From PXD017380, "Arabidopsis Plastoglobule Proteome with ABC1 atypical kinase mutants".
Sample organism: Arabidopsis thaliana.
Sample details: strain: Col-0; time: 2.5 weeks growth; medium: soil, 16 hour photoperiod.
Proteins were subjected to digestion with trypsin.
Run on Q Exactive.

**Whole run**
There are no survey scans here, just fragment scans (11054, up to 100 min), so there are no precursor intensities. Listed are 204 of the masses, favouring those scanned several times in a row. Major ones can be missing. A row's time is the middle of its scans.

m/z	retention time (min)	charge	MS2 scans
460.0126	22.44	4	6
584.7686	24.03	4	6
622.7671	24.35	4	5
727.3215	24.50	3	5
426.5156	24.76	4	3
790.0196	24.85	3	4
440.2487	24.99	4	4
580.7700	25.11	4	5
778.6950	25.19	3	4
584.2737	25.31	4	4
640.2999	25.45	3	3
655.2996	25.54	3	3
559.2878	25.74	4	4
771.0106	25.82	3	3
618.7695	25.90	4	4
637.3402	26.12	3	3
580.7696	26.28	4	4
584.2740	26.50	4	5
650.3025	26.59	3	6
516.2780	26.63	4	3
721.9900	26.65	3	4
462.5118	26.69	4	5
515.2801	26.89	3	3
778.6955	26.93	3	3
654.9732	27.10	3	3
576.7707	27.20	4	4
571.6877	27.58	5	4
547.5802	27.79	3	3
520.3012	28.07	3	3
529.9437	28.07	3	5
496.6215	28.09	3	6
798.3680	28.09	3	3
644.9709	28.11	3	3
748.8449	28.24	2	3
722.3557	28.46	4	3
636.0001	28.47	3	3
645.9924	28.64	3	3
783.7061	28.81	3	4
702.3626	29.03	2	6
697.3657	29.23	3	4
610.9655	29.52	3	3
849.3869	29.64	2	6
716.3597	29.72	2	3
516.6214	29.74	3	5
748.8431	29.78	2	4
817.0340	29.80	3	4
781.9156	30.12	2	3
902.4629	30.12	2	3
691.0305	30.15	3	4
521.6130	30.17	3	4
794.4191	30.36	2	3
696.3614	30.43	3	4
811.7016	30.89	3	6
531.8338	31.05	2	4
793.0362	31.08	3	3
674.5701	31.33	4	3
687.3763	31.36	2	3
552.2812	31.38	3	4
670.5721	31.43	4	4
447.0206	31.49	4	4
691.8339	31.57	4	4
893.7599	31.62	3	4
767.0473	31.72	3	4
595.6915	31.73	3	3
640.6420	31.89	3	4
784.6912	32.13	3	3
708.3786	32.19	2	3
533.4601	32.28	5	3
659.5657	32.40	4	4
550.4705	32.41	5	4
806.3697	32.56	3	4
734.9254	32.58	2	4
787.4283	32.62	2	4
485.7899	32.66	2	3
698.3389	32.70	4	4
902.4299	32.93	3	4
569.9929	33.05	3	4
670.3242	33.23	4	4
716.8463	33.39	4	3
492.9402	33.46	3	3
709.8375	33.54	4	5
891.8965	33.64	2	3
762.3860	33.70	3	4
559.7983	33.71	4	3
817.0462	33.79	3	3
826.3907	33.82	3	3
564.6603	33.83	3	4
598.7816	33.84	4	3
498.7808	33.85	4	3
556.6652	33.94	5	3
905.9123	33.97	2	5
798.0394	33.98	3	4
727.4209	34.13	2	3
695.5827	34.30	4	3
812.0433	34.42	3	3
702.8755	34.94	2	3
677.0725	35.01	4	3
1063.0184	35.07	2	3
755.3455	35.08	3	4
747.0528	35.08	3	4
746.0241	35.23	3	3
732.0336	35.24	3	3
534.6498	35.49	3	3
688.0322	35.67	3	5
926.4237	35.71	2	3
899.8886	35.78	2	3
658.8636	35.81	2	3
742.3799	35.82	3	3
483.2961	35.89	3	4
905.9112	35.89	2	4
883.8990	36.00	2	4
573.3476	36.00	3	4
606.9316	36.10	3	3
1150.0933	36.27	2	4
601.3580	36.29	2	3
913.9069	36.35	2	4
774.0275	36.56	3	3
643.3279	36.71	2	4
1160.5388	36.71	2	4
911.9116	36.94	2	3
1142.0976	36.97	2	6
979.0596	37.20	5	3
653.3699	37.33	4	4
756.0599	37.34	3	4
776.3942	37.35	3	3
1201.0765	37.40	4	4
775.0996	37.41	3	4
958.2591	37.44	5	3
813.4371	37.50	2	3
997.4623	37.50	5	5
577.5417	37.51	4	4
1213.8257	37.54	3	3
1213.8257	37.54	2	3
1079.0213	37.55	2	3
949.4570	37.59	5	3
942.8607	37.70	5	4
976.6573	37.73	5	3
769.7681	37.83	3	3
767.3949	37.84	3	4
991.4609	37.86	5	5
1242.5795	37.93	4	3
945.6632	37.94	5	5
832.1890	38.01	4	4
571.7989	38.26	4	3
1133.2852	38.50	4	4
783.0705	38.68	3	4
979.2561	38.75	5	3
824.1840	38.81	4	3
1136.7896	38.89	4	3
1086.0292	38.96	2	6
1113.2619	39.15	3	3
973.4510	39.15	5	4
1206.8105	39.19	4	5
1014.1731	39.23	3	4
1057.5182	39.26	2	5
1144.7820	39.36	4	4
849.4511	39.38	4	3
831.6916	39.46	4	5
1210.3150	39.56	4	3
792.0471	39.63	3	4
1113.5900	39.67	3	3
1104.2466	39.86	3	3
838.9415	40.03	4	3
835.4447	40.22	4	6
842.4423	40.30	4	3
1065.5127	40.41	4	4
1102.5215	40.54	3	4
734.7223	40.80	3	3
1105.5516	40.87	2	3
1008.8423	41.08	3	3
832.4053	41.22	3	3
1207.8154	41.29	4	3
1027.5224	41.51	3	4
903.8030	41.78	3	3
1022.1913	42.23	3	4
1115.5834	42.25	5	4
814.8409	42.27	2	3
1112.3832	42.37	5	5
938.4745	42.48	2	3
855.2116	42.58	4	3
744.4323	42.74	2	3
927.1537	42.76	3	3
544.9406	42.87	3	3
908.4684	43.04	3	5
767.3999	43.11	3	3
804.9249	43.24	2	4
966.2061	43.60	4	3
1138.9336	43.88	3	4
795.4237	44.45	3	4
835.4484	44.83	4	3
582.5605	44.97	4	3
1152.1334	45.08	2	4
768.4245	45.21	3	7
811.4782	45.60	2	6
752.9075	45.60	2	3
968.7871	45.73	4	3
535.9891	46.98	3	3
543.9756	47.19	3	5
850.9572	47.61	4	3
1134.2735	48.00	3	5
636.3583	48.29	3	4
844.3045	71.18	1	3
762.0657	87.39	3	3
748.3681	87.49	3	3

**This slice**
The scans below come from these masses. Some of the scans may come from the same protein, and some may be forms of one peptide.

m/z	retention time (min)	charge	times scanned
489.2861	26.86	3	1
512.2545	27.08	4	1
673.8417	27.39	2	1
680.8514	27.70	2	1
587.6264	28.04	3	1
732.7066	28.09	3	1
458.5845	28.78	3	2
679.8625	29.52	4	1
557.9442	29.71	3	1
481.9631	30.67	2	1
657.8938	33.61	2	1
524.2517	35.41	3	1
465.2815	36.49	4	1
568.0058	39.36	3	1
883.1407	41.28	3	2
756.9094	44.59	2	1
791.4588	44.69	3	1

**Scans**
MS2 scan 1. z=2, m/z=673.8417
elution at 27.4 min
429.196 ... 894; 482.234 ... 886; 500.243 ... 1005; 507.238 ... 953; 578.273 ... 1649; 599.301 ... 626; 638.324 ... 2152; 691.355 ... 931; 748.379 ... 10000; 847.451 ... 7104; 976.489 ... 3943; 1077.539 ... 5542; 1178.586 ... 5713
What each peak is: [(429.196, "internal PTTE"), (500.243, "b5"), (507.238, "y4"), (578.273, "y5"), (599.301, "b6"), (638.324, "y12 2+"), (691.355, "y6"), (748.379, "y7"), (847.451, "y8"), (976.489, "y9"), (1077.539, "y10"), (1178.586, "y11")]
Candidates, best first:
#1 APTTEVGLATAC(cam)R - very strong
Protein: Tocopherol cyclase, chloroplastic (VTE1, Q94FY7)

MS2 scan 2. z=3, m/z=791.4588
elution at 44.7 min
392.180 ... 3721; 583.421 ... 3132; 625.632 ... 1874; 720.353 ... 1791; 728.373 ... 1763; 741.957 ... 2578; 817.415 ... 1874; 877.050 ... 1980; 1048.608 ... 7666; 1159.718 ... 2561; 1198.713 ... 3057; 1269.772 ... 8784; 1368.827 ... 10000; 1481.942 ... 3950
What each peak is: [(392.180, "b3"), (583.421, "y5"), (877.050, "y16 2+"), (1048.608, "y19 2+"), (1198.713, "y10"), (1269.772, "y11"), (1368.827, "y12"), (1481.942, "y13")]
Candidates, best first:
#1 YLDLDTGIIVANEKLMPLLLK - strong
Protein: 3'(2'),5'-bisphosphate nucleotidase 1 (SAL1, Q42546)

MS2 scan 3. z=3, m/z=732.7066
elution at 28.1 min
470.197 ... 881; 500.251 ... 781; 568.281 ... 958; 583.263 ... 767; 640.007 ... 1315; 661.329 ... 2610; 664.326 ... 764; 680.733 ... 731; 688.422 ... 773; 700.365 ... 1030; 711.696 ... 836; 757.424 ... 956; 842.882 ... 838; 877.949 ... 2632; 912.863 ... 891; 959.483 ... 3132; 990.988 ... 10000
What each peak is: [(500.251, "y8 2+"), (568.281, "y4"), (664.326, "y11 2+"), (877.949, "y15 2+"), (990.988, "y17 2+")]
Candidates, best first:
#1 SKPENELATLNGVM(ox)KTEYR - strong
Protein: 3-hydroxyisobutyryl-CoA hydrolase-like protein 3, mitochondrial (At4g13360, Q9T0K7)

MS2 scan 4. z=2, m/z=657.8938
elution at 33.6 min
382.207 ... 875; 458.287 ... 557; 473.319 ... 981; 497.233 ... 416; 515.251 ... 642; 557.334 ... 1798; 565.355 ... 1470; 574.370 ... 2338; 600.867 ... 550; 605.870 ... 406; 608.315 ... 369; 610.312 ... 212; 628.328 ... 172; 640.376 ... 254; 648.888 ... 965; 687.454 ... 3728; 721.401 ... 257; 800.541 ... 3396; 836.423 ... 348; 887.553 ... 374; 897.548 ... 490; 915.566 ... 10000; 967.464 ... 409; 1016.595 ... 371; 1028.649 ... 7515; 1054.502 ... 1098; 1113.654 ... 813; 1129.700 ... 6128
What each peak is: [(382.207, "b4-H2O"), (458.287, "y8 2+"), (473.319, "y4"), (497.233, "b5-H2O"), (515.251, "b5"), (565.355, "y10 2+"), (574.370, "y5"), (600.867, "y11 2+"), (628.328, "b6"), (648.888, "precursor-H2O 2+"), (687.454, "y6"), (800.541, "y7"), (897.548, "y8-H2O"), (915.566, "y8"), (1028.649, "y9"), (1129.700, "y10")]
Candidates, best first:
#1 NATIDILTGLKR - very strong
Protein: Phosphoglucan phosphatase DSP4, chloroplastic (DSP4, Q9FEB5)

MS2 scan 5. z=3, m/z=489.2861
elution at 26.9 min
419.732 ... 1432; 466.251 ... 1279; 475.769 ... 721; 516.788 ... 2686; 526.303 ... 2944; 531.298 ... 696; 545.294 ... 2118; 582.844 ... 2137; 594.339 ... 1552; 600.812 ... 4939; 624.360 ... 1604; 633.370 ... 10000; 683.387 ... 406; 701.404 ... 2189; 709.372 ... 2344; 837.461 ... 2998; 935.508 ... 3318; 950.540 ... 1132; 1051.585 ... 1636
What each peak is: [(466.251, "y4"), (475.769, "y8 2+"), (526.303, "y9 2+"), (582.844, "y10 2+"), (594.339, "y5"), (624.360, "y11-H2O 2+"), (633.370, "y11 2+"), (709.372, "y6"), (837.461, "y7"), (950.540, "y8"), (1051.585, "y9")]
Candidates, best first:
#1 TVTLTLKDKGFSR - very strong
Protein: Phosphoglucan phosphatase DSP4, chloroplastic (DSP4, Q9FEB5)

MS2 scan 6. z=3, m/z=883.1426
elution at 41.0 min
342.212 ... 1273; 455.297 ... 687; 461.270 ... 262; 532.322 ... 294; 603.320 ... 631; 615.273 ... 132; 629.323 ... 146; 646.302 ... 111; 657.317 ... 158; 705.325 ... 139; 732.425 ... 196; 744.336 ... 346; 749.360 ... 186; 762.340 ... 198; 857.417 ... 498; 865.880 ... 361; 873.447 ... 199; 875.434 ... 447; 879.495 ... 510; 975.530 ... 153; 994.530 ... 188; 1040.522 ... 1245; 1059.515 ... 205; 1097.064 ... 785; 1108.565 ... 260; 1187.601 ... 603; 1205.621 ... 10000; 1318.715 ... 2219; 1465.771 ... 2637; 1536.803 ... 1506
What each peak is: [(603.320, "y9 2+"), (629.323, "y5-NH3"), (1187.601, "b11"), (1205.621, "y9"), (1318.715, "y10")]
Candidates, best first:
#1 MLQYPPSVVATAAIWILM(ox)EDKVR - weak
Protein: Cyclin-like domain-containing protein (C24_LOCUS20899, A0A5S9Y0X7), if the peptide is right

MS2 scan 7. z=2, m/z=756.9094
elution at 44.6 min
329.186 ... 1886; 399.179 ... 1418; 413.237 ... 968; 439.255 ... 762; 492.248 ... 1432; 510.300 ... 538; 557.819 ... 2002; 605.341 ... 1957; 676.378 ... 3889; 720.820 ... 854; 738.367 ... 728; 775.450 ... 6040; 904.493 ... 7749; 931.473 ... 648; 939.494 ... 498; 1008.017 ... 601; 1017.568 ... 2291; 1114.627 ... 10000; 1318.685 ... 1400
What each peak is: [(413.237, "internal LEVA"), (439.255, "internal PLEV"), (492.248, "y4"), (557.819, "y10 2+"), (605.341, "y5"), (676.378, "y6"), (738.367, "b7"), (775.450, "y7"), (904.493, "y8"), (1017.568, "y9"), (1114.627, "y10")]
Candidates, best first:
#1 (pyro)-QSLSPLEVALYGPR - very strong
Protein: Tocopherol cyclase, chloroplastic (VTE1, Q94FY7)

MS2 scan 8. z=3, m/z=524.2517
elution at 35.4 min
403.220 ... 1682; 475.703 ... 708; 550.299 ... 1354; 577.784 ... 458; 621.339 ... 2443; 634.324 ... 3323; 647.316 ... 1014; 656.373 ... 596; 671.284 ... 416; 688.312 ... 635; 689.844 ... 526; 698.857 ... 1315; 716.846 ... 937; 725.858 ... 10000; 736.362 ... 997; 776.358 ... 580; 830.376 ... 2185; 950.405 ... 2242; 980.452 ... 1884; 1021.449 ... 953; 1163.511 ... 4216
What each peak is: [(475.703, "b7 2+"), (550.299, "y4"), (577.784, "y9 2+"), (621.339, "y5"), (634.324, "y10 2+"), (671.284, "b5-NH3"), (688.312, "b5"), (689.844, "y11-H2O 2+"), (698.857, "y11 2+"), (736.362, "y6"), (950.405, "b7"), (980.452, "y8-H2O"), (1021.449, "b8")]
Candidates, best first:
#1 C(pam)EIRDFDAFDLR - strong
Protein: Phosphoglucan phosphatase DSP4, chloroplastic (DSP4, Q9FEB5)

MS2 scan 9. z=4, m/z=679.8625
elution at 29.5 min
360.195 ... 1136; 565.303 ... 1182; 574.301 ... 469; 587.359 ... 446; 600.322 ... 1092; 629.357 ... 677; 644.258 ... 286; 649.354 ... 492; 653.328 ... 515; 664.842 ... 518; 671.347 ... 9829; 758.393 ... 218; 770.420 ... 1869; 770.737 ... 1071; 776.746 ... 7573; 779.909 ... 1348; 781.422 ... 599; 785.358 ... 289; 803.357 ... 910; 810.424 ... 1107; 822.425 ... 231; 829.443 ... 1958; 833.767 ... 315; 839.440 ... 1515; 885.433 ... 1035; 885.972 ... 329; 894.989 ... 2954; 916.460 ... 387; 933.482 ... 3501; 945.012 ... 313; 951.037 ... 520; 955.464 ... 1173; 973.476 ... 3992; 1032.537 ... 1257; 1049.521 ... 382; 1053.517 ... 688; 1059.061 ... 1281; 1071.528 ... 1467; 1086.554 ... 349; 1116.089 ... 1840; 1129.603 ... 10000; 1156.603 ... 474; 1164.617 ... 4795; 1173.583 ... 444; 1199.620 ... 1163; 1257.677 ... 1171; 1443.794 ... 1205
What each peak is: [(360.195, "internal PVY"), (565.303, "y10 2+"), (574.301, "y5"), (629.357, "y11 2+"), (644.258, "internal PNSETD"), (653.328, "y6-H2O"), (671.347, "y6"), (770.420, "y7"), (776.746, "y21 3+"), (810.424, "y22 3+"), (839.440, "y23 3+"), (916.460, "y8-NH3"), (933.482, "y8"), (951.037, "y17 2+"), (1032.537, "y9"), (1059.061, "y19 2+"), (1116.089, "y20 2+"), (1129.603, "y10"), (1164.617, "y21 2+"), (1257.677, "y11"), (1443.794, "y13")]
Candidates, best first:
#1 SISTPNSETDKISVKPVYVPTSPNR - very strong
Protein: Tocopherol cyclase, chloroplastic (VTE1, Q94FY7)

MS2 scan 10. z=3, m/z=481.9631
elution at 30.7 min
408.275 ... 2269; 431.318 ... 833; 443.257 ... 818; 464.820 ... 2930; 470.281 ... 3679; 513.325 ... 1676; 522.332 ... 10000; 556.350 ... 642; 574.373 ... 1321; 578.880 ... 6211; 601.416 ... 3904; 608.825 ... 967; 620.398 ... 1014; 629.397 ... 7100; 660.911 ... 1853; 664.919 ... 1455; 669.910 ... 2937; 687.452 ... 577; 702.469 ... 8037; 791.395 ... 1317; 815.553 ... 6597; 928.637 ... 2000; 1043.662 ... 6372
What each peak is: [(408.275, "y7 2+"), (464.820, "y8 2+"), (513.325, "y9-H2O 2+"), (522.332, "y9 2+"), (578.880, "y10 2+"), (601.416, "y5"), (620.398, "y11-H2O 2+"), (629.397, "y11 2+"), (664.919, "y12 2+"), (702.469, "y6"), (815.553, "y7"), (928.637, "y8"), (1043.662, "y9")]
Candidates, best first:
#1 NATIDILTGLKRK at M+1 - very strong
Protein: Phosphoglucan phosphatase DSP4, chloroplastic (DSP4, Q9FEB5)

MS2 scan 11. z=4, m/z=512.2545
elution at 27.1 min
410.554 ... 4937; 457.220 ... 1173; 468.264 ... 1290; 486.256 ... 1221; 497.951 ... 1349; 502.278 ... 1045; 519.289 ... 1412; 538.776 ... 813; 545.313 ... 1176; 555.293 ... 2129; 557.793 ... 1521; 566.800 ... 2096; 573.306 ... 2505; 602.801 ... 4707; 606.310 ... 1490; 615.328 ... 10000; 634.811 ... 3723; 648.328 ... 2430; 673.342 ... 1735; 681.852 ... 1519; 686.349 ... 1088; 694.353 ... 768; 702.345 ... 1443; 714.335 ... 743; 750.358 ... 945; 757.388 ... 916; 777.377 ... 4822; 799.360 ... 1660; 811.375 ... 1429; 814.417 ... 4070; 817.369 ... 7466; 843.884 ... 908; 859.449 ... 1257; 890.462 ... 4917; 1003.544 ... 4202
What each peak is: [(410.554, "y10 3+"), (468.264, "b4-H2O"), (502.278, "y8 2+"), (519.289, "y4"), (555.293, "b5-H2O"), (557.793, "y9-H2O 2+"), (566.800, "y9 2+"), (573.306, "b5"), (606.310, "y10-H2O 2+"), (615.328, "y10 2+"), (648.328, "y5"), (702.345, "b6"), (777.377, "y6"), (799.360, "b7-H2O"), (817.369, "b7"), (890.462, "y7"), (1003.544, "y8")]
Candidates, best first:
#1 ERLSSEDPELLEEERSK - strong
Protein: Phosphoglucan phosphatase DSP4, chloroplastic (DSP4, Q9FEB5)

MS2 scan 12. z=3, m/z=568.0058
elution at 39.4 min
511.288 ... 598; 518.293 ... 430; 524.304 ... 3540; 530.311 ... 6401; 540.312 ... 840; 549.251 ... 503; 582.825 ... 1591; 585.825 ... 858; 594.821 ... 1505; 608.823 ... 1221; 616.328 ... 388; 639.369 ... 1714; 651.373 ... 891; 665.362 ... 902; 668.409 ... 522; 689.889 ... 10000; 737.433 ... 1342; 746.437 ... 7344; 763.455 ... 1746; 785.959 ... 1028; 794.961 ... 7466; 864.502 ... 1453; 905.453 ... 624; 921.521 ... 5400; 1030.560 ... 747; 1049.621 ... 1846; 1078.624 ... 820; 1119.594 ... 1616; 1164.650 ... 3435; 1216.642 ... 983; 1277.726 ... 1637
What each peak is: [(530.311, "y14 3+"), (582.825, "y10 2+"), (639.369, "y11 2+"), (665.362, "b12 2+"), (689.889, "y12 2+"), (737.433, "y13-H2O 2+"), (746.437, "y13 2+"), (763.455, "y6"), (785.959, "y14-H2O 2+"), (794.961, "y14 2+"), (864.502, "y7"), (921.521, "y8"), (1049.621, "y9"), (1164.650, "y10"), (1277.726, "y11")]
Candidates, best first:
#1 IPLTLDKGTGFWILK - very strong
Protein: Phosphoglucan phosphatase DSP4, chloroplastic (DSP4, Q9FEB5)

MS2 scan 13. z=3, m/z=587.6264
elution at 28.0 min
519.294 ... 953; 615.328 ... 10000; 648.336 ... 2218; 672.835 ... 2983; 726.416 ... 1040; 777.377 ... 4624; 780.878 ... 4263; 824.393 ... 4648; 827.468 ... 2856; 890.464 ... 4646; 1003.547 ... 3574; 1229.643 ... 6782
Compared with scan 11, this peptide measures about 285.13 Da lighter. Recurring here: that scan's y4, y5, y6, y7, y8 and y10 2+.
What each peak is: [(519.294, "y4"), (615.328, "y10 2+"), (648.336, "y5"), (672.835, "y11 2+"), (777.377, "y6"), (780.878, "y13 2+"), (824.393, "y14 2+"), (890.464, "y7"), (1003.547, "y8"), (1229.643, "y10")]
Candidates, best first:
#1 LSSEDPELLEEERSK - very strong
Protein: Phosphoglucan phosphatase DSP4, chloroplastic (DSP4, Q9FEB5)

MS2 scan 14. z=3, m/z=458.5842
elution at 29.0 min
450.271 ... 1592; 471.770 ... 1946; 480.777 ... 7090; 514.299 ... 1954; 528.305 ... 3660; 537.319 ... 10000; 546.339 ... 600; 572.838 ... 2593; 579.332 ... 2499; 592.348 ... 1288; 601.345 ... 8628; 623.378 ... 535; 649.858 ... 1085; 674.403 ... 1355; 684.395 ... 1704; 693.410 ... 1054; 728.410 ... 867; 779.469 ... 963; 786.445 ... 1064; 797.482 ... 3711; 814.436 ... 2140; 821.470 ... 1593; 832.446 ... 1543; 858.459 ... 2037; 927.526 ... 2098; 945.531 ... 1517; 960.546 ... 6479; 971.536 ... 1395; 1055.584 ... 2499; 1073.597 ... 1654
What each peak is: [(480.777, "y7 2+"), (537.319, "y8 2+"), (546.339, "internal IYLR"), (572.838, "y9 2+"), (601.345, "y10 2+"), (649.858, "y11-H2O 2+"), (684.395, "y5"), (797.482, "y6"), (960.546, "y7")]
Candidates, best first:
#1 GDGAIYLRFPHK - very strong
Protein: 3'(2'),5'-bisphosphate nucleotidase 1 (SAL1, Q42546)

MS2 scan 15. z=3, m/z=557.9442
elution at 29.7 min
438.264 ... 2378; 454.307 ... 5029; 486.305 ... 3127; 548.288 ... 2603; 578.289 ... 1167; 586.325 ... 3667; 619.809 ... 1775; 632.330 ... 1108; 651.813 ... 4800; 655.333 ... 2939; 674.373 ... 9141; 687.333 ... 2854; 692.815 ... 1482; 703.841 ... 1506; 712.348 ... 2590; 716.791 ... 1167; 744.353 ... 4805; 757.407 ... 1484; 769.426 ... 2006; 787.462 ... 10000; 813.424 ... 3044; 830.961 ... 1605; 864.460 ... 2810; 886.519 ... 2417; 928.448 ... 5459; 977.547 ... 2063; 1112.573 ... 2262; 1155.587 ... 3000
What each peak is: [(578.289, "y9 2+"), (619.809, "y10-CH4SO 2+"), (651.813, "y10 2+"), (655.333, "y11-CH4SO 2+"), (687.333, "y11 2+"), (744.353, "y12 2+"), (813.424, "y6"), (928.448, "y7"), (1155.587, "y9")]
Candidates, best first:
#1 ALNAM(ox)NLDM(ox)DIKYK - very strong
Protein: 3-hydroxyisobutyryl-CoA hydrolase-like protein 3, mitochondrial (At4g13360, Q9T0K7)

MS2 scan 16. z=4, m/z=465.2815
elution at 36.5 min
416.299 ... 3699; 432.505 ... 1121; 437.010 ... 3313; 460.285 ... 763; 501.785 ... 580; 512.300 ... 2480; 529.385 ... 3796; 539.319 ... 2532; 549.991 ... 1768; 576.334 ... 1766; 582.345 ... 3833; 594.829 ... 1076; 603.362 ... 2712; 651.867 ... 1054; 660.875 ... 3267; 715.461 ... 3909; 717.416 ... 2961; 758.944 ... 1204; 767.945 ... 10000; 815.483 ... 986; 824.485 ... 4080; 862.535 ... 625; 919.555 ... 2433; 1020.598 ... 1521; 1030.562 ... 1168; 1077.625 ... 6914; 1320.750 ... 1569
Against scan 12, this peptide measures about 156.10 Da heavier. Moved by the same mass, divided by the ion's charge: that scan's y6 to 919.555 (y7 here), y7 to 1020.598 (y8 here), y8 to 1077.625 (y9 here), y10 to 1320.750 (y11 here), y10 2+ to 660.875 (y11 2+ here).
What each peak is: [(416.299, "y3"), (437.010, "y15 4+"), (460.285, "y7 2+"), (512.300, "y13 3+"), (529.385, "y4"), (539.319, "y9 2+"), (549.991, "y14 3+"), (582.345, "y15 3+"), (603.362, "y10 2+"), (651.867, "y11-H2O 2+"), (660.875, "y11 2+"), (715.461, "y5"), (717.416, "y12 2+"), (758.944, "y13-H2O 2+"), (767.945, "y13 2+"), (815.483, "y14-H2O 2+"), (824.485, "y14 2+"), (862.535, "y6"), (919.555, "y7"), (1020.598, "y8"), (1077.625, "y9"), (1320.750, "y11")]
Candidates, best first:
#1 IPLTLDKGTGFWILKR - very strong
Protein: Phosphoglucan phosphatase DSP4, chloroplastic (DSP4, Q9FEB5)

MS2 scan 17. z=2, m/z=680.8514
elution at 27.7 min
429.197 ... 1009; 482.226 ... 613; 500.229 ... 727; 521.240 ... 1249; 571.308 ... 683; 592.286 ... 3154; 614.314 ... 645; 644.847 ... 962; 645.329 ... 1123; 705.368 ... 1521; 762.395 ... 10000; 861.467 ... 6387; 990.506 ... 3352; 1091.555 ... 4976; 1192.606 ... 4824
Compared with scan 1, the neutral mass is about 14.02 Da heavier. Moved by the same mass: scan 1's y5 to 592.286, y6 to 705.368, y7 to 762.395, y8 to 861.467, y9 to 990.506.
What each peak is: [(429.197, "internal PTTE"), (482.226, "b5-H2O"), (500.229, "b5"), (521.240, "y4"), (592.286, "y5"), (645.329, "y12 2+"), (705.368, "y6"), (762.395, "y7"), (861.467, "y8"), (990.506, "y9"), (1091.555, "y10"), (1192.606, "y11")]
Candidates, best first:
#1 APTTEVGLATAC(cam)R(me) - strong
Protein: Tocopherol cyclase, chloroplastic (VTE1, Q94FY7)

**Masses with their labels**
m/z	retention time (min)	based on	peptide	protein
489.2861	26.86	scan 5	TVTLTLKDKGFSR	DSP4
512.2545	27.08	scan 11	ERLSSEDPELLEEERSK	DSP4
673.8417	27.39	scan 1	APTTEVGLATAC(cam)R	VTE1
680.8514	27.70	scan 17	APTTEVGLATAC(cam)R(me)	VTE1
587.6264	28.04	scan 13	LSSEDPELLEEERSK	DSP4
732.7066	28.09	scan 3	SKPENELATLNGVM(ox)KTEYR	At4g13360
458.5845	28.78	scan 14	GDGAIYLRFPHK	SAL1
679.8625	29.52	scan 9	SISTPNSETDKISVKPVYVPTSPNR	VTE1
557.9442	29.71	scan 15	ALNAM(ox)NLDM(ox)DIKYK	At4g13360
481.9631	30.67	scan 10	NATIDILTGLKRK at M+1	DSP4
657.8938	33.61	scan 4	NATIDILTGLKR	DSP4
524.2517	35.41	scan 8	C(pam)EIRDFDAFDLR	DSP4
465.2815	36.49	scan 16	IPLTLDKGTGFWILKR	DSP4
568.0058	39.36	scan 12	IPLTLDKGTGFWILK	DSP4
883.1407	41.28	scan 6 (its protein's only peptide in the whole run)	MLQYPPSVVATAAIWILM(ox)EDKVR (uncertain)	Cyclin-like domain-containing protein (A0A5S9Y0X7), if the peptide is right (rests on one peptide)
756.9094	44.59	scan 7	(pyro)-QSLSPLEVALYGPR	VTE1
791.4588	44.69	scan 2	YLDLDTGIIVANEKLMPLLLK	SAL1

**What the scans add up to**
- Scans 1, 7, 9 and 17: 3 peptides of Tocopherol cyclase, chloroplastic (VTE1, Q94FY7). These scans cover residues 49-73, 121-134 and 395-407 of its 488 residues.
- Scans 2 and 14: 2 peptides of 3'(2'),5'-bisphosphate nucleotidase 1 (SAL1, Q42546). These scans cover residues 269-280 and 318-338 of its 353 residues.
- Scans 3 and 15: 2 peptides of 3-hydroxyisobutyryl-CoA hydrolase-like protein 3, mitochondrial (At4g13360, Q9T0K7). These scans cover residues 69-82 and 346-364 of its 421 residues.
- Scans 4, 5, 8, 10, 11, 12, 13 and 16: 8 peptides of Phosphoglucan phosphatase DSP4, chloroplastic (DSP4, Q9FEB5). These scans cover residues 162-173, 243-268, 282-297 and 350-366 of its 379 residues.